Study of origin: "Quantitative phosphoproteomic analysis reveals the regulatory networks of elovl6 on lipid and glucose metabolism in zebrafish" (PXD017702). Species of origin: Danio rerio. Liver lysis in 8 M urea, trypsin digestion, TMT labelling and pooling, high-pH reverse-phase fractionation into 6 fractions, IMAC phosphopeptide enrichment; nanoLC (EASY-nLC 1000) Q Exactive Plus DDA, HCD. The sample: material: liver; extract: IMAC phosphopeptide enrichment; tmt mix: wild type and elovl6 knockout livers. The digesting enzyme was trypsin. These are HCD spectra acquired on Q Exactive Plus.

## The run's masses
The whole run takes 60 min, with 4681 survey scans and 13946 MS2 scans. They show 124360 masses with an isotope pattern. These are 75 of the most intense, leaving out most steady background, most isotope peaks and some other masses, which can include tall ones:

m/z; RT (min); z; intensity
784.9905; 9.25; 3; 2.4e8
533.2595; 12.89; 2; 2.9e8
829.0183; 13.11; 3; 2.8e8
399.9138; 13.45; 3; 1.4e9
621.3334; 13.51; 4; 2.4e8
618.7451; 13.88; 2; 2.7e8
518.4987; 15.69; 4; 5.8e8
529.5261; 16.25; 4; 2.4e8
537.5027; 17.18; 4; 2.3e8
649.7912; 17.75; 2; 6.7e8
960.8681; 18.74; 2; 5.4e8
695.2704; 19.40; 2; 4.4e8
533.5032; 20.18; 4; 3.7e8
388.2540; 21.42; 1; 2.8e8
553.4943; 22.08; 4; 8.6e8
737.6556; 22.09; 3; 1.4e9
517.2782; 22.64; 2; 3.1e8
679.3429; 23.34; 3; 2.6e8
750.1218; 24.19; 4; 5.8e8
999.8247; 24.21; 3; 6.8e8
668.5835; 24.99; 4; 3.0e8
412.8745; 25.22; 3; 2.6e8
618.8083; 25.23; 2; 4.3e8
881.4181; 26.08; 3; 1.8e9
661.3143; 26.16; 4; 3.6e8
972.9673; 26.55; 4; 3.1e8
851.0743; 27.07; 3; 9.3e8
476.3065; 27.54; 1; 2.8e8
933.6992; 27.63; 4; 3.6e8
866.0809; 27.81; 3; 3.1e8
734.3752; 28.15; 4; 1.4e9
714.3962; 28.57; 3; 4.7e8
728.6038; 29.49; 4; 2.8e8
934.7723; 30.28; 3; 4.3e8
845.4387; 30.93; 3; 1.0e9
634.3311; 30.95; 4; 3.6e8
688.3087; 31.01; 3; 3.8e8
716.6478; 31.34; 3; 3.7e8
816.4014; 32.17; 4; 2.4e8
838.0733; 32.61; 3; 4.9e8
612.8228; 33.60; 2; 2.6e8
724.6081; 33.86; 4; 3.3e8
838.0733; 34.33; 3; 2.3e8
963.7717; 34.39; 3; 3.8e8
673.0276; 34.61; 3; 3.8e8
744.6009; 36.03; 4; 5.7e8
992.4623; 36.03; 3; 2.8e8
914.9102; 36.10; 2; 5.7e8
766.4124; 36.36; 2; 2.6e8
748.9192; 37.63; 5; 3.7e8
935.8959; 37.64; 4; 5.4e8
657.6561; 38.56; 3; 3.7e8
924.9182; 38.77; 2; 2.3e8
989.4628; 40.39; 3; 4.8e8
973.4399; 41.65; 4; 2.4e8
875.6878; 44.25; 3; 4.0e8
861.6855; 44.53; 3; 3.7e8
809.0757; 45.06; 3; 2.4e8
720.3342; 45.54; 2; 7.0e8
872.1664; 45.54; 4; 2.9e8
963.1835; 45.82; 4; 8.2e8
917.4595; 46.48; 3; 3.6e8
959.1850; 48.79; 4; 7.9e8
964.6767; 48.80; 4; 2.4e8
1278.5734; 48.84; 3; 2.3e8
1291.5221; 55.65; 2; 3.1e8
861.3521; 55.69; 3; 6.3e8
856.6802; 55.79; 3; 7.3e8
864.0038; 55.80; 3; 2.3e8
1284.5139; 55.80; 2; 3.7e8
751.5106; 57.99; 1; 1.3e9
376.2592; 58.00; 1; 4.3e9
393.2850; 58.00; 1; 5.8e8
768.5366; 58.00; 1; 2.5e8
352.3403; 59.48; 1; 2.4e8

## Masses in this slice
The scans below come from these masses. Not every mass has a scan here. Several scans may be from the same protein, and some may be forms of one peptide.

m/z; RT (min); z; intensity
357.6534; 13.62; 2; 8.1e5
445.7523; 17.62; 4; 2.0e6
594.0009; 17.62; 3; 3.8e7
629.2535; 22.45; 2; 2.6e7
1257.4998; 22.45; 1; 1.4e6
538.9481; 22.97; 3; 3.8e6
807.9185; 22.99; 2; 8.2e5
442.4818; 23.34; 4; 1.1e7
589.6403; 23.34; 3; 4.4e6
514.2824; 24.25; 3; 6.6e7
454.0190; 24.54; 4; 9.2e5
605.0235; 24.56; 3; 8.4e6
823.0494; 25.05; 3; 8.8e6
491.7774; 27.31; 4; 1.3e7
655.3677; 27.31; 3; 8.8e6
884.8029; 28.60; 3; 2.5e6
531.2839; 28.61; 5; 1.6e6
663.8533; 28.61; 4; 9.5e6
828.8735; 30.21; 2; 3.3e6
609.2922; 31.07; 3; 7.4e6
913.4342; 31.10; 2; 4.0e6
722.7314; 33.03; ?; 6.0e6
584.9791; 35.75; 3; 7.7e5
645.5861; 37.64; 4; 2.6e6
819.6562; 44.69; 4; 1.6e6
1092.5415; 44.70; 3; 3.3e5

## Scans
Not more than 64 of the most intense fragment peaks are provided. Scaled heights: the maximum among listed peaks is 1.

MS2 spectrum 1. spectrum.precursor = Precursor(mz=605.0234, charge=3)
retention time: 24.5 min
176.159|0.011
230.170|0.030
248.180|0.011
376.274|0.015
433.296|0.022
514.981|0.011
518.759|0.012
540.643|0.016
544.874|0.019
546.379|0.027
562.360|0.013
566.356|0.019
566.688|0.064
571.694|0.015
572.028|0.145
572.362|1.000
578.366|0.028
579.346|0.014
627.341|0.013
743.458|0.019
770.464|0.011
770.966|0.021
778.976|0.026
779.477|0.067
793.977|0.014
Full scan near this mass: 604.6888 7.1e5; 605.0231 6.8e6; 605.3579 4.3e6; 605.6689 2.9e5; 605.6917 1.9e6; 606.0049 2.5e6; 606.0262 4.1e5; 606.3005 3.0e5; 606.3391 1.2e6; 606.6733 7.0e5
Peptide call: (tmt)-S(ph)RGDEIIK(tmt)K(tmt)
Confidence: 0.90
Explained peaks: 572.362 [prec-98^3], 230.170 [whole tag], 544.874 [y5^2], 376.274 [y1], 627.341 [b4-98]

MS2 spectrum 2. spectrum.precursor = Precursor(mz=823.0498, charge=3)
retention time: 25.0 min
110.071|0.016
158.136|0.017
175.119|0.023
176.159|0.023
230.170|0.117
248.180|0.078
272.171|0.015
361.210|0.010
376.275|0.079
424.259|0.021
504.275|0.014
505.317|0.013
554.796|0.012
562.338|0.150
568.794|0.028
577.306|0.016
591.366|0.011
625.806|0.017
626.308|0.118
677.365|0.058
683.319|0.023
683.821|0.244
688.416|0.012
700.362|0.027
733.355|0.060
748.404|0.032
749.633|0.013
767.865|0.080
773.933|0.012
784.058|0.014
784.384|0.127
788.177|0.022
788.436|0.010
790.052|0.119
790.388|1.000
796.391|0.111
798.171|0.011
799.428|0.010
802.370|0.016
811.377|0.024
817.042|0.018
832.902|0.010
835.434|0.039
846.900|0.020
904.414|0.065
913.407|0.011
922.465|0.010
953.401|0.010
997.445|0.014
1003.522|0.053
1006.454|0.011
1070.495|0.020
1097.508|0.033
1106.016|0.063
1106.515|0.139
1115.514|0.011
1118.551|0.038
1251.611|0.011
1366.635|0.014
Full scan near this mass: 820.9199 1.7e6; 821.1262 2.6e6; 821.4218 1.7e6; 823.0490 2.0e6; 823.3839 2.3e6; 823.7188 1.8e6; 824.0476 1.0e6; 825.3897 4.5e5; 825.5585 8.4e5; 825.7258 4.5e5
Peptide call: (tmt)-MK(tmt)EC(cam)EDDVS(ph)SADGEK(tmt)
Confidence: 0.98
Explained peaks: 790.388 [prec-98^3], 683.821 [b7^2], 562.338 [y3], 626.308 [b6^2], 230.170 [whole tag], 767.865 [b9-98^2], 376.275 [y1], 904.414 [b12-98^2], 733.355 [b8^2], 677.365 [y4], 1003.522 [y8-98], 835.434 [y6], 1118.551 [y9-98], 748.404 [y5], 568.794 [b5^2], 811.377 [b10-98^2], 424.259 [b3^2], 846.900 [b11-98^2], 817.042 [prec-18^3], 997.445 [b14-98^2], 1366.635 [b7], 504.275 [b4^2], 505.317 [y2], 1251.611 [b6], 361.210 [b1], 953.401 [b12^2]

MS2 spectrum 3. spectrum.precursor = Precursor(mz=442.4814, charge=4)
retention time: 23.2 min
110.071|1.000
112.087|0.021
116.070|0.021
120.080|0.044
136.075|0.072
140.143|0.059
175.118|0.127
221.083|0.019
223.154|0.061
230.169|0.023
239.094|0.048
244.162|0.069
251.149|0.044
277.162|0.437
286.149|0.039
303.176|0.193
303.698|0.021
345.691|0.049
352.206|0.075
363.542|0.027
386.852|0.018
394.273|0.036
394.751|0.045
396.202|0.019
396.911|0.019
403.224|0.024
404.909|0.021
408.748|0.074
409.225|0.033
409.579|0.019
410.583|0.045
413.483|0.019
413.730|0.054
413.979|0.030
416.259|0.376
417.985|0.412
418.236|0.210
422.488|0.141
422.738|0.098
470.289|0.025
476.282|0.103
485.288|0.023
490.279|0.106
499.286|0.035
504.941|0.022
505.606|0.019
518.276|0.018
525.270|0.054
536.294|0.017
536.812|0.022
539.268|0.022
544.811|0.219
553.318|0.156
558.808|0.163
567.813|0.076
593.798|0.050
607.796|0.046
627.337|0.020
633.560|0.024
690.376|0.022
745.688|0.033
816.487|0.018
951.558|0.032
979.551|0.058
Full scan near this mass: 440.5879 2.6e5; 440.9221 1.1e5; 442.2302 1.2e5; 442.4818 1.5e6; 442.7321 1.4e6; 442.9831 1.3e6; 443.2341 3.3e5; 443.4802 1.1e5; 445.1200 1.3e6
Peptide call: (tmt)-TRFS(ph)LYHHIQR
Confidence: 0.99
Explained peaks: 110.071 [imm H], 277.162 [y4^2], 417.985 [prec-98^4], 416.259 [y3], 418.236 [prec-98^4 isotope], 303.176 [y2], 558.808 [b7-98^2], 553.318 [y4], 175.118 [y1], 490.279 [b6-98^2], 352.206 [b4-98^2], 408.748 [b5-98^2], 136.075 [imm Y], 244.162 [b2^2], 223.154 [internal HI-28], 979.551 [b6-98], 345.691 [y5^2], 607.796 [b7^2], 120.080 [imm F], 251.149 [internal HI], 286.149 [y2-17], 470.289 [b2-17], 230.169 [whole tag], 539.268 [b6^2], 690.376 [y5], 112.087 [imm R-17], 627.337 [b8-98^2], 518.276 [y8-98^2], 816.487 [b5-98], 536.294 [y4-17]

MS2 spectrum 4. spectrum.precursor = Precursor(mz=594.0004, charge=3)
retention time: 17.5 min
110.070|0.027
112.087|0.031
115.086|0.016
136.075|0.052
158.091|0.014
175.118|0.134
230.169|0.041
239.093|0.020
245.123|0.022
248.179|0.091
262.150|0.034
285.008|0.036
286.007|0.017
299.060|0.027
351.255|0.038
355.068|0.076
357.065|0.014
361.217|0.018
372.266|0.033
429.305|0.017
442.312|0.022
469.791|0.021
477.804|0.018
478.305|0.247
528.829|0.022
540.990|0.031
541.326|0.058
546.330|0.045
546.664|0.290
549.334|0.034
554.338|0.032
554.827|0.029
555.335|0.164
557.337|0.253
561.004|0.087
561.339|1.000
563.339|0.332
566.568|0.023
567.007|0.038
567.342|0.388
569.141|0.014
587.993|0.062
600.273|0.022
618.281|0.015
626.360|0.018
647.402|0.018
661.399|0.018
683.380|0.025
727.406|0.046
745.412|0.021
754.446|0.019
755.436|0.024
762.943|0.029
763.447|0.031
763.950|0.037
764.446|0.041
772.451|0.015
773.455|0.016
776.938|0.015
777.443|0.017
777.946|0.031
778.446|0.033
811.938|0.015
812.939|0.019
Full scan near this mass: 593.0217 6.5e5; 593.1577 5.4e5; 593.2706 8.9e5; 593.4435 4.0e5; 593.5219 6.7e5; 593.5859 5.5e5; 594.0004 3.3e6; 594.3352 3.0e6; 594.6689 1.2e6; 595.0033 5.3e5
Peptide call: (tmt)-K(tmt)RPDTS(ph)PVVSR
Confidence: 0.99
Explained peaks: 561.339 [prec-98^3], 563.339 [b6-98^2], 557.337 [y5], 478.305 [b4^2], 175.118 [y1], 587.993 [prec-18^3], 727.406 [y7-98], 230.169 [whole tag], 262.150 [y2], 372.266 [b2^2], 112.087 [imm R-17], 245.123 [y2-17], 528.829 [b5^2], 469.791 [b4-17^2], 754.446 [b10-98^2], 626.360 [y6-98], 661.399 [b8-98^2], 361.217 [y3], 158.091 [y1-17]

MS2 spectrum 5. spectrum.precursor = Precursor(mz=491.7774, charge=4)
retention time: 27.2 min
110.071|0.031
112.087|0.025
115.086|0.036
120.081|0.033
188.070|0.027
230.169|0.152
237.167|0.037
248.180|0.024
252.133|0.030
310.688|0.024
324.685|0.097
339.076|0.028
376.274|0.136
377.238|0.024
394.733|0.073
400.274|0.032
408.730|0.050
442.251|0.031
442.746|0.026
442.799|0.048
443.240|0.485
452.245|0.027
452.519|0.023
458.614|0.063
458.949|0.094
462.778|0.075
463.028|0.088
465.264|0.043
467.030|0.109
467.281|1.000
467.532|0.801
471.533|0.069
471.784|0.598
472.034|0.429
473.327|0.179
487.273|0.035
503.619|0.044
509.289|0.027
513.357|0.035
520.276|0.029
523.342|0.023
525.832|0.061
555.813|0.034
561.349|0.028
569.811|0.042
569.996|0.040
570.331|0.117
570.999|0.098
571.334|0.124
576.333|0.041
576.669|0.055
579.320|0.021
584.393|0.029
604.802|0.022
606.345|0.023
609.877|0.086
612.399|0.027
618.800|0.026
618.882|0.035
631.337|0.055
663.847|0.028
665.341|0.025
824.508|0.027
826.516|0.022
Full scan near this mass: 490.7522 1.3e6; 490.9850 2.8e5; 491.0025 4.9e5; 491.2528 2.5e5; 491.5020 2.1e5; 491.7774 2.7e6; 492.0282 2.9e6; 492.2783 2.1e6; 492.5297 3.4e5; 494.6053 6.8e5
Peptide call: (tmt)-FDRPAS(ph)PGVVRPK(tmt)
Confidence: 0.99
Explained peaks: 467.281 [prec-98^4], 467.532 [prec-98^4 isotope], 443.240 [b6-98^2], 473.327 [y2], 230.169 [whole tag], 376.274 [y1], 324.685 [b3^2], 609.877 [y10-98^2], 525.832 [y8-98^2], 631.337 [b3-17], 408.730 [b5^2], 442.799 [y6^2], 569.811 [b9-98^2], 237.167 [y2^2], 487.273 [prec-18^4], 120.081 [imm F], 520.276 [b8-98^2], 561.349 [y9-98^2], 612.399 [y3-17], 618.800 [b9^2], 112.087 [imm R-17], 377.238 [b1]

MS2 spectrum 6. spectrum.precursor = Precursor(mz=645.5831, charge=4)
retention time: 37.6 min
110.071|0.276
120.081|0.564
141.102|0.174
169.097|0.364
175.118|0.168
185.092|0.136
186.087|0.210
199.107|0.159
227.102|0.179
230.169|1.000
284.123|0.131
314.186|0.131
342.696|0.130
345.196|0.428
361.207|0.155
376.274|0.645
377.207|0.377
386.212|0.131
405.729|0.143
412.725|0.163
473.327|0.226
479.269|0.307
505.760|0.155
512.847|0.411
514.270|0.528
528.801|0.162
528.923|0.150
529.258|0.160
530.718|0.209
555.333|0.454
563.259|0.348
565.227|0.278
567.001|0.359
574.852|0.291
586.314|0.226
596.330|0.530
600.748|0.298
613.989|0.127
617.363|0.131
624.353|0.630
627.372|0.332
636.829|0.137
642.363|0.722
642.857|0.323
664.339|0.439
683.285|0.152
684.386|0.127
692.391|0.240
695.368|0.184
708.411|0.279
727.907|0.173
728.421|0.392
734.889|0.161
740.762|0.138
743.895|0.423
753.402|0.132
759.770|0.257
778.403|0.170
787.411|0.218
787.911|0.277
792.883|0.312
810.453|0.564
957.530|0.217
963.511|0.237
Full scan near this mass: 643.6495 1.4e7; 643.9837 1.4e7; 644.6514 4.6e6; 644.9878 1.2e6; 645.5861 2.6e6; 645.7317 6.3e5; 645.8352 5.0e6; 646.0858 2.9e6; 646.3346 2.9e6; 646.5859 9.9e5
Peptide call: (tmt)-SLS(ph)QGSANAAVLDVTQTGGHK(tmt)
Confidence: 0.70
Not ruled out: (tmt)-S(ph)LSQGSANAAVLDVTQTGGHK(tmt), 0.15
Explained peaks (best match): 230.169 [whole tag], 376.274 [y1], 728.421 [y5], 627.372 [y4], 642.857 [y10^2], 479.269 [y7^2], 110.071 [imm H], 692.391 [y11^2], 586.314 [y9^2], 957.530 [y7], 727.907 [y12^2], 528.801 [y8^2], 314.186 [y4^2], 684.386 [b5-98]

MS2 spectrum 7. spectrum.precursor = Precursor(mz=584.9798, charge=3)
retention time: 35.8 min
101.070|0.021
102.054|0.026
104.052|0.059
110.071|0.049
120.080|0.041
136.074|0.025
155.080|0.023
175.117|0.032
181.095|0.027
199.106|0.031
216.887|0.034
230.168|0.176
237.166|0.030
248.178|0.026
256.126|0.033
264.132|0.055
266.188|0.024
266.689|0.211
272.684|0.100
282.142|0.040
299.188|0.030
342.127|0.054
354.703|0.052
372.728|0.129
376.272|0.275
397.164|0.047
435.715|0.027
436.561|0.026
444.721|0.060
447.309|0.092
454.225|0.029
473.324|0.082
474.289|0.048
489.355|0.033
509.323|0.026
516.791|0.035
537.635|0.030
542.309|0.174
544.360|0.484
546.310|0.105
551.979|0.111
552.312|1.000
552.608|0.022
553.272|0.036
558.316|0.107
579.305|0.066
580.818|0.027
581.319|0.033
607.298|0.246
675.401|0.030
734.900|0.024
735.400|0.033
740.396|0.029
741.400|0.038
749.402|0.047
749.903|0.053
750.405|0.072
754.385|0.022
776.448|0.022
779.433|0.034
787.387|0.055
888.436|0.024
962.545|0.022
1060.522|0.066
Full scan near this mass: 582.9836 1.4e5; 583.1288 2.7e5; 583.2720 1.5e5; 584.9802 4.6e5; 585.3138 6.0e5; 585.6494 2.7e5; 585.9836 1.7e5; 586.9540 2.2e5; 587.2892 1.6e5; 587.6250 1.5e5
Peptide call: (tmt)-S(ph)PLPTTATMPAK(tmt)
Confidence: 0.80
Explained peaks: 544.360 [y3], 376.272 [y1], 607.298 [b3], 230.168 [whole tag], 272.684 [y3^2], 447.309 [y2], 579.305 [prec-17^3], 1060.522 [b8-18], 104.052 [imm M], 787.387 [b5-18], 397.164 [b1], 675.401 [y4], 509.323 [b3-98], 888.436 [b6-18], 776.448 [y5]

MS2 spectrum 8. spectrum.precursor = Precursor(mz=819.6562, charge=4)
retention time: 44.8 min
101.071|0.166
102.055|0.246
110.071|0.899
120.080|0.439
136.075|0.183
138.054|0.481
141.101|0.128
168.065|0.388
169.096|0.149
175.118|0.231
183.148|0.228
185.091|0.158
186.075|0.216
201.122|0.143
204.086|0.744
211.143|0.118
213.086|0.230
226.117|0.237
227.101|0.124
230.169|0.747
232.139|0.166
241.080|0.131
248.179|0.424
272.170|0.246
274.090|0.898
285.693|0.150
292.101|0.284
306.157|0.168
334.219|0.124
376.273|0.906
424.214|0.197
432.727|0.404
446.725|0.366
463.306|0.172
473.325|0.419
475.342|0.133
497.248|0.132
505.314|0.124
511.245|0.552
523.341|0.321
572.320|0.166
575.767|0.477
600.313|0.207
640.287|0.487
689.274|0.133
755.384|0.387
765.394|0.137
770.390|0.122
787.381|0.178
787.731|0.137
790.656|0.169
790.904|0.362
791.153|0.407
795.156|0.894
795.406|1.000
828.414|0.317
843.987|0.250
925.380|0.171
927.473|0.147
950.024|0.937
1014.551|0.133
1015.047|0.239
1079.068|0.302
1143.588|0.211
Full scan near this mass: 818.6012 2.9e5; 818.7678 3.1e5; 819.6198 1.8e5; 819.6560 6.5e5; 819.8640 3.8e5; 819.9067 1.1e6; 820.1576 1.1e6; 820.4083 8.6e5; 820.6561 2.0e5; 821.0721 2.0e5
Peptide call: (tmt)-GVADS(ph)NHEEEPDIFAGIK(tmt)PLEQEGR
Confidence: 0.90
Explained peaks: 795.406 [prec-98^4 isotope], 950.024 [y15^2], 110.071 [imm H], 795.156 [prec-98^4], 230.169 [whole tag], 511.245 [b8-98^2], 640.287 [b10-98^2], 575.767 [b9-98^2], 120.080 [imm F], 755.384 [b6-98], 446.725 [b7-98^2], 828.414 [y7], 1079.068 [y17^2], 843.987 [y13^2], 102.055 [imm E], 1015.047 [y16^2 isotope], 175.118 [y1], 1143.588 [y18^2], 101.071 [imm Q], 232.139 [y2], 572.320 [b4], 1014.551 [y16^2], 689.274 [b10^2]

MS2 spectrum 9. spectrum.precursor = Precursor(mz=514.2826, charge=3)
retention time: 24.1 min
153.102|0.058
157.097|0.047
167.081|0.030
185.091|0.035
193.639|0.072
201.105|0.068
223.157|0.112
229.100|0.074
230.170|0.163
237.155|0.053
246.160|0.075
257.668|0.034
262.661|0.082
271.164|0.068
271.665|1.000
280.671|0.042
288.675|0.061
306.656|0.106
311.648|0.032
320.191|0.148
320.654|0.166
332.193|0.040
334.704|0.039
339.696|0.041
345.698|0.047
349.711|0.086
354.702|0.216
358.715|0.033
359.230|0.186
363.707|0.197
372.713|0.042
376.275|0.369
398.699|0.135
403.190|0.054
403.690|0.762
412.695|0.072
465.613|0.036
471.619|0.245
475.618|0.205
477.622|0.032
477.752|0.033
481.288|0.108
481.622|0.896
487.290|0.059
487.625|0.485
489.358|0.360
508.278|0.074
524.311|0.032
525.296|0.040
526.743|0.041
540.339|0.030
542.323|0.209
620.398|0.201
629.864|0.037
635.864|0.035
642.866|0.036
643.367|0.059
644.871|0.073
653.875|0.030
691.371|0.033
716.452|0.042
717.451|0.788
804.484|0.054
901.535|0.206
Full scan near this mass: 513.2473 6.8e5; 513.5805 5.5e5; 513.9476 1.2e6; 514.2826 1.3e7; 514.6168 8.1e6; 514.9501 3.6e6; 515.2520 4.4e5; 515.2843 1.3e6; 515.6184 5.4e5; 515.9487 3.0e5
Peptide call: (tmt)-RSS(ph)PSANRK(tmt)
Confidence: 0.20
Not ruled out: (tmt)-RSS(ph)PASNRK(tmt), 0.20
Explained peaks (best match): 271.665 [b3-98^2], 481.622 [prec-98^3], 717.451 [y4], 403.690 [b5-18^2], 376.275 [y1], 542.323 [b3-98], 901.535 [y6], 363.707 [b5-98^2], 359.230 [y4^2], 320.654 [b3^2], 230.170 [whole tag], 320.191 [b4-98^2], 508.278 [prec-18^3], 412.695 [b5^2], 193.639 [b1^2], 804.484 [y5], 237.155 [b2^2], 157.097 [internal PS-28], 185.091 [internal PS], 311.648 [b3-18^2], 167.081 [internal PS-18]

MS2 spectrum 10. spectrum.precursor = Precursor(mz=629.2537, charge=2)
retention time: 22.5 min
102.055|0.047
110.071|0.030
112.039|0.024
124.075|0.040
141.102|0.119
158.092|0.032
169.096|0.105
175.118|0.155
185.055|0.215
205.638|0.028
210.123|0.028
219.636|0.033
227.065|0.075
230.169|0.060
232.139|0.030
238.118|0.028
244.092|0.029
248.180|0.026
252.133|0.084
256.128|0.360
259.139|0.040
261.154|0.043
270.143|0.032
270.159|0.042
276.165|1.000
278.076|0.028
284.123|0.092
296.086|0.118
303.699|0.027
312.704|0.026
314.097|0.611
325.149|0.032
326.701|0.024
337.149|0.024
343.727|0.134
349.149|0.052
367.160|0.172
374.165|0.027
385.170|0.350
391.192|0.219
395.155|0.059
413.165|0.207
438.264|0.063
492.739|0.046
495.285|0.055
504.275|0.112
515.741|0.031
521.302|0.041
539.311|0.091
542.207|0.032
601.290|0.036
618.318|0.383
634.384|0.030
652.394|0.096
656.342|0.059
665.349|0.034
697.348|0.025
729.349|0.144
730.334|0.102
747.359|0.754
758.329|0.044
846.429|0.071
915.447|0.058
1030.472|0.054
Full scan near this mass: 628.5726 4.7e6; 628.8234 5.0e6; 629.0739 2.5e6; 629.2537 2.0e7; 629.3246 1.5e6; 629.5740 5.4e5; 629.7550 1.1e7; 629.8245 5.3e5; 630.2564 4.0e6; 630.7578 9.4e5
Peptide call: (ac)-SDS(ph)VENLDTR
Confidence: 0.98
Explained peaks: 276.165 [y2], 747.359 [y6], 314.097 [b3-98], 618.318 [y5], 391.192 [y3], 413.165 [b4-98], 175.118 [y1], 729.349 [y6-18], 504.275 [y4], 730.334 [y6-17], 227.065 [b2-18], 846.429 [y7], 915.447 [y8-98], 1030.472 [y9-98], 102.055 [a1], 259.139 [y2-17], 601.290 [y5-17], 158.092 [y1-17], 542.207 [b5-98], 515.741 [y9-98^2], 244.092 [internal EN], 374.165 [y3-17]

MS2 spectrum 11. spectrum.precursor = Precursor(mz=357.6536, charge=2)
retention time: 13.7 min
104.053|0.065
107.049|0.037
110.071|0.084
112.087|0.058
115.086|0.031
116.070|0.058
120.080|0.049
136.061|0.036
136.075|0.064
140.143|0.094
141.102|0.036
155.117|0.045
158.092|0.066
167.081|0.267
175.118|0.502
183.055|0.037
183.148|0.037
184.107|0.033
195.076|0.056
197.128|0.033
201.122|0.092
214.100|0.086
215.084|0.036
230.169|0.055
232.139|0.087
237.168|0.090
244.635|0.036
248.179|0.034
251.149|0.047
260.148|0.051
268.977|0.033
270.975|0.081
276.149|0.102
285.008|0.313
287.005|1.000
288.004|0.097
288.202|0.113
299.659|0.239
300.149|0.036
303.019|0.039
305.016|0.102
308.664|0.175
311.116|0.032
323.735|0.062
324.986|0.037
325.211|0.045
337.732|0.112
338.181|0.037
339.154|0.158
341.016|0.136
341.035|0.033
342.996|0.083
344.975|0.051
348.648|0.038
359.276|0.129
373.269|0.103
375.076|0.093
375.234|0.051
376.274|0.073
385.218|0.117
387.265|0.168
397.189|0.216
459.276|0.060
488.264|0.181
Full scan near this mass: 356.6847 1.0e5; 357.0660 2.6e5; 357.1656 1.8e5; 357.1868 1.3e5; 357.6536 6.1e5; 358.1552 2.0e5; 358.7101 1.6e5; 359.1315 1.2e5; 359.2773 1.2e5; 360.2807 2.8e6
Peptide call: no confident match

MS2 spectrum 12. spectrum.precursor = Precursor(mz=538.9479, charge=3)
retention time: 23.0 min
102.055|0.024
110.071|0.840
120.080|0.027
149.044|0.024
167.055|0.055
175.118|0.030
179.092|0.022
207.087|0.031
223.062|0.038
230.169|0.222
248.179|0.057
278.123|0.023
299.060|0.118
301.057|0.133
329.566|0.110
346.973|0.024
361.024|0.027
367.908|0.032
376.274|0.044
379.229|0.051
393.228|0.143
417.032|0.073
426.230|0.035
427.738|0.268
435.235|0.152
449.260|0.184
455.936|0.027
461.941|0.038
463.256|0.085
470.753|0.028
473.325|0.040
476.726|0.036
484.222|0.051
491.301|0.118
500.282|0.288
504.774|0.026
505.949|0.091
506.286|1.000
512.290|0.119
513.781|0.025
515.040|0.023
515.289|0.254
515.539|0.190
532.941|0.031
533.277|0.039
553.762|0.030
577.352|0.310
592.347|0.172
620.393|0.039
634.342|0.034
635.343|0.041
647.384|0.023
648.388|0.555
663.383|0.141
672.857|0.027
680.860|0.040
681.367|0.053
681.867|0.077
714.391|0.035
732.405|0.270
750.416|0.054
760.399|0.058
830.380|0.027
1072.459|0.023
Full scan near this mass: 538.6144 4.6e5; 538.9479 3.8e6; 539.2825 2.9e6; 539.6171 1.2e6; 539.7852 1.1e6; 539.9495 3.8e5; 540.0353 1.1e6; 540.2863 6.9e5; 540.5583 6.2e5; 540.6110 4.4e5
Peptide call: (tmt)-YLAAHS(ph)ATK(tmt)D
Confidence: 0.99
Explained peaks: 506.286 [prec-98^3], 110.071 [imm H], 648.388 [b4], 577.352 [b3], 732.405 [y5-98], 427.738 [b6-98^2], 230.169 [whole tag], 592.347 [y3], 435.235 [y6-98^2], 393.228 [b1], 663.383 [y4], 491.301 [y2], 463.256 [b7-98^2], 484.222 [y6^2], 533.277 [prec-18^3 isotope], 620.393 [a4], 476.726 [b6^2], 532.941 [prec-18^3], 553.762 [b8-18^2], 470.753 [y7-98^2], 830.380 [y5], 513.781 [b8-98^2]

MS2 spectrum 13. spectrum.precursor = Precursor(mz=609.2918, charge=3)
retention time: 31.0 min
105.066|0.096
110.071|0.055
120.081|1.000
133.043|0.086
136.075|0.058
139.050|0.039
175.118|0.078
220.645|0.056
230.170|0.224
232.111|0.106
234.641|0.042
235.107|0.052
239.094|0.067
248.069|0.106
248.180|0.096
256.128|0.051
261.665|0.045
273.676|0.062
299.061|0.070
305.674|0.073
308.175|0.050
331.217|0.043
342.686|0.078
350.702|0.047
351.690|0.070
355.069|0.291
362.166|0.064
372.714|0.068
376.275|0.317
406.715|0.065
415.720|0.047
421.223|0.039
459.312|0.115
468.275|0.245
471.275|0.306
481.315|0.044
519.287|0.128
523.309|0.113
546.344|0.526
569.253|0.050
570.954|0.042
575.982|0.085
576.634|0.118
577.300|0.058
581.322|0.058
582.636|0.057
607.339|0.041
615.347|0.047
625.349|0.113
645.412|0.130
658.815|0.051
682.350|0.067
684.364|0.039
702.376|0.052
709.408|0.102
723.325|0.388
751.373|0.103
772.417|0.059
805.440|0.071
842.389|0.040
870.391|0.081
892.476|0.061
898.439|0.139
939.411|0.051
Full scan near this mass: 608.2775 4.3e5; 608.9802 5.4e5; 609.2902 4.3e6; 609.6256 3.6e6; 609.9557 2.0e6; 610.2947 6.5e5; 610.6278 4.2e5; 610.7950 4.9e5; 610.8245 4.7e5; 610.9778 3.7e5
Peptide call: (tmt)-THFSQFS(ph)YSASVR
Confidence: 0.90
Explained peaks: 120.081 [imm F], 468.275 [b2], 230.170 [whole tag], 898.439 [y8-98], 519.287 [y5], 751.373 [y7-98], 342.686 [b4-18^2], 175.118 [y1], 351.690 [b4^2], 682.350 [y6], 406.715 [b5-18^2], 136.075 [imm Y], 110.071 [imm H], 702.376 [b4], 308.175 [b3^2], 615.347 [b3], 415.720 [b5^2], 331.217 [b1], 234.641 [b2^2], 684.364 [b4-18]

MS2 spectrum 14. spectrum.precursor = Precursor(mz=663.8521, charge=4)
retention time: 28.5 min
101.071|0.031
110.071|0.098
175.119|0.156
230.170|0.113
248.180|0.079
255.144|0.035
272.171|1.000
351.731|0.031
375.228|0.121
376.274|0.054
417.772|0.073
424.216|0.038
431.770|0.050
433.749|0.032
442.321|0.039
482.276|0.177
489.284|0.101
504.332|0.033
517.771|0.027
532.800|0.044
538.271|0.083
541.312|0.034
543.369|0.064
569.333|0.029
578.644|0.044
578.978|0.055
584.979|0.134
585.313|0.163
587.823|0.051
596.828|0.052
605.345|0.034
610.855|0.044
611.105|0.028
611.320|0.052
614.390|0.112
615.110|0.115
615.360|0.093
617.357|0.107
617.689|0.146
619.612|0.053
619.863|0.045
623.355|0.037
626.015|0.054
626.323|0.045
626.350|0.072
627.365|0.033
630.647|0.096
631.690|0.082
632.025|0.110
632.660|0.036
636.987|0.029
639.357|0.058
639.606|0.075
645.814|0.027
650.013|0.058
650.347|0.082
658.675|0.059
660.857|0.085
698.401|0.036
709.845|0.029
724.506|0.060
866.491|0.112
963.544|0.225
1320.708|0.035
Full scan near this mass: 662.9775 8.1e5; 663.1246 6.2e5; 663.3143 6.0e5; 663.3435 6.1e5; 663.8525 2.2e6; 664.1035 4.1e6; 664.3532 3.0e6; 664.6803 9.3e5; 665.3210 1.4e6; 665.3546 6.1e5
Peptide call: (tmt)-LVTHS(ph)LDSQQPPAAGK(tmt)PDPR
Confidence: 0.98
Explained peaks: 272.171 [y2], 175.119 [y1], 375.228 [b5-98^2], 230.170 [whole tag], 489.284 [b7-98^2], 110.071 [imm H], 660.857 [b10-98^2], 538.271 [b7^2], 639.606 [prec-98^4 isotope], 543.369 [b3], 639.357 [prec-98^4], 596.828 [b9-98^2], 431.770 [b6-98^2], 532.800 [b8-98^2], 442.321 [b2], 424.216 [b5^2], 1320.708 [b10-98], 255.144 [y2-17], 627.365 [internal GK(tmt)PD], 101.071 [imm Q], 709.845 [b10^2], 569.333 [y9^2], 645.814 [b9^2]

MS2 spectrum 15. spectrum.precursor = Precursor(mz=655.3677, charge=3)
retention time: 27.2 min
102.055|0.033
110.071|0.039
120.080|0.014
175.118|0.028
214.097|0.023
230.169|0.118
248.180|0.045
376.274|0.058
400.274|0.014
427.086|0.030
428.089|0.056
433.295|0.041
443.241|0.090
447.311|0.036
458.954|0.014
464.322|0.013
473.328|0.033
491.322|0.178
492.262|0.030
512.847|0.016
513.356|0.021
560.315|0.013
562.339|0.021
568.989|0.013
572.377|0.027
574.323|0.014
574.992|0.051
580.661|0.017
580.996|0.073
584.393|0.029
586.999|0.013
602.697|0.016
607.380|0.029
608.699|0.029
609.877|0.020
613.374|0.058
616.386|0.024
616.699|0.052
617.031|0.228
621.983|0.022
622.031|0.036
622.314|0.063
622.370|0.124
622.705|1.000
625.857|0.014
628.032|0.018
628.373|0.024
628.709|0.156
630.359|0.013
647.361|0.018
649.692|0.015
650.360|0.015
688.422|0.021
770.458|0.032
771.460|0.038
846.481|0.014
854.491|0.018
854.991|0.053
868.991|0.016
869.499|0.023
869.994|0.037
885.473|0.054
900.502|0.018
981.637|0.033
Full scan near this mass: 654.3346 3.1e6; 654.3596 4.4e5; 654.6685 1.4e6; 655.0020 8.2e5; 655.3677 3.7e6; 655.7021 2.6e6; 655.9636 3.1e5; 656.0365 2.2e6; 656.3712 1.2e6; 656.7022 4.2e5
Peptide call: (tmt)-FDRPAS(ph)PGVVRPK(tmt)
Confidence: 0.90
Explained peaks: 622.705 [prec-98^3], 491.322 [y7^2], 230.169 [whole tag], 443.241 [b6-98^2], 376.274 [y1], 885.473 [b6-98], 473.328 [y2], 981.637 [y7], 492.262 [b2], 609.877 [y10-98^2], 649.692 [prec-17^3], 120.080 [imm F], 630.359 [b3-18]

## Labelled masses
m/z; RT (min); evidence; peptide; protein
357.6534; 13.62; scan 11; not assigned; -
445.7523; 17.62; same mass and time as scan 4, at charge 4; (tmt)-K(tmt)RPDTS(ph)PVVSR; rapgef2b
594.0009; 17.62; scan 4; (tmt)-K(tmt)RPDTS(ph)PVVSR; rapgef2b
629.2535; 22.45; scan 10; (ac)-SDS(ph)VENLDTR; pld1a
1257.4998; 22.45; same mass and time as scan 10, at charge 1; (ac)-SDS(ph)VENLDTR; pld1a
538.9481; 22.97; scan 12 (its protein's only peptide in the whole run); (tmt)-YLAAHS(ph)ATK(tmt)D; vtg6 (rests on one peptide)
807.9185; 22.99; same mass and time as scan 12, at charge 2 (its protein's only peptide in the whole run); (tmt)-YLAAHS(ph)ATK(tmt)D; vtg6 (rests on one peptide)
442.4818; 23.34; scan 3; (tmt)-TRFS(ph)LYHHIQR; pld1a
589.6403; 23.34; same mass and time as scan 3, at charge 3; (tmt)-TRFS(ph)LYHHIQR; pld1a
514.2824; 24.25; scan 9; (tmt)-RSS(ph)PSANRK(tmt) (only a guess); -
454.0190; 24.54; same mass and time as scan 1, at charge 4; (tmt)-S(ph)RGDEIIK(tmt)K(tmt); grk5l
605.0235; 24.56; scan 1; (tmt)-S(ph)RGDEIIK(tmt)K(tmt); grk5l
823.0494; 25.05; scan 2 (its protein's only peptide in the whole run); (tmt)-MK(tmt)EC(cam)EDDVS(ph)SADGEK(tmt); slc43a1b (rests on one peptide)
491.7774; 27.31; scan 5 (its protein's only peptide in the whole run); (tmt)-FDRPAS(ph)PGVVRPK(tmt); pik3c2a (rests on one peptide)
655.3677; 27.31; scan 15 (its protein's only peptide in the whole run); (tmt)-FDRPAS(ph)PGVVRPK(tmt); pik3c2a (rests on one peptide)
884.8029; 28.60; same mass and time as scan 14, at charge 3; (tmt)-LVTHS(ph)LDSQQPPAAGK(tmt)PDPR; rapgef2b
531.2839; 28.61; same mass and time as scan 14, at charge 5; (tmt)-LVTHS(ph)LDSQQPPAAGK(tmt)PDPR; rapgef2b
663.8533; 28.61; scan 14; (tmt)-LVTHS(ph)LDSQQPPAAGK(tmt)PDPR; rapgef2b
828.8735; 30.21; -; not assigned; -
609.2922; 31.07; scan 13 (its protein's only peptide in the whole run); (tmt)-THFSQFS(ph)YSASVR; akt2 (rests on one peptide)
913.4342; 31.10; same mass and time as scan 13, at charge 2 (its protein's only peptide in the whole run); (tmt)-THFSQFS(ph)YSASVR; akt2 (rests on one peptide)
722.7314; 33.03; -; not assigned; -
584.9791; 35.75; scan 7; (tmt)-S(ph)PLPTTATMPAK(tmt) (uncertain); ncoa6, if the peptide is right
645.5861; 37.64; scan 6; (tmt)-SLS(ph)QGSANAAVLDVTQTGGHK(tmt) (site uncertain); rapgef2b
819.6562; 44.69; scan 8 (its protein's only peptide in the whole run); (tmt)-GVADS(ph)NHEEEPDIFAGIK(tmt)PLEQEGR; zswim8 (rests on one peptide)
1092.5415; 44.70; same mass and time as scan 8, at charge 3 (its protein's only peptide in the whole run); (tmt)-GVADS(ph)NHEEEPDIFAGIK(tmt)PLEQEGR; zswim8 (rests on one peptide)

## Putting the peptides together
- Scans 3 and 10: 2 peptides of Phospholipase (pld1a, B0V1J1). These scans cover residues 2-11 and 545-555 of its 1022 residues.
- Scans 4, 6 and 14: 3 peptides of Rap guanine nucleotide exchange factor 2 (rapgef2b, A0A8M6Z2S8). These scans cover residues 1105-1125, 1187-1197 and 1573-1592 of its 1629 residues.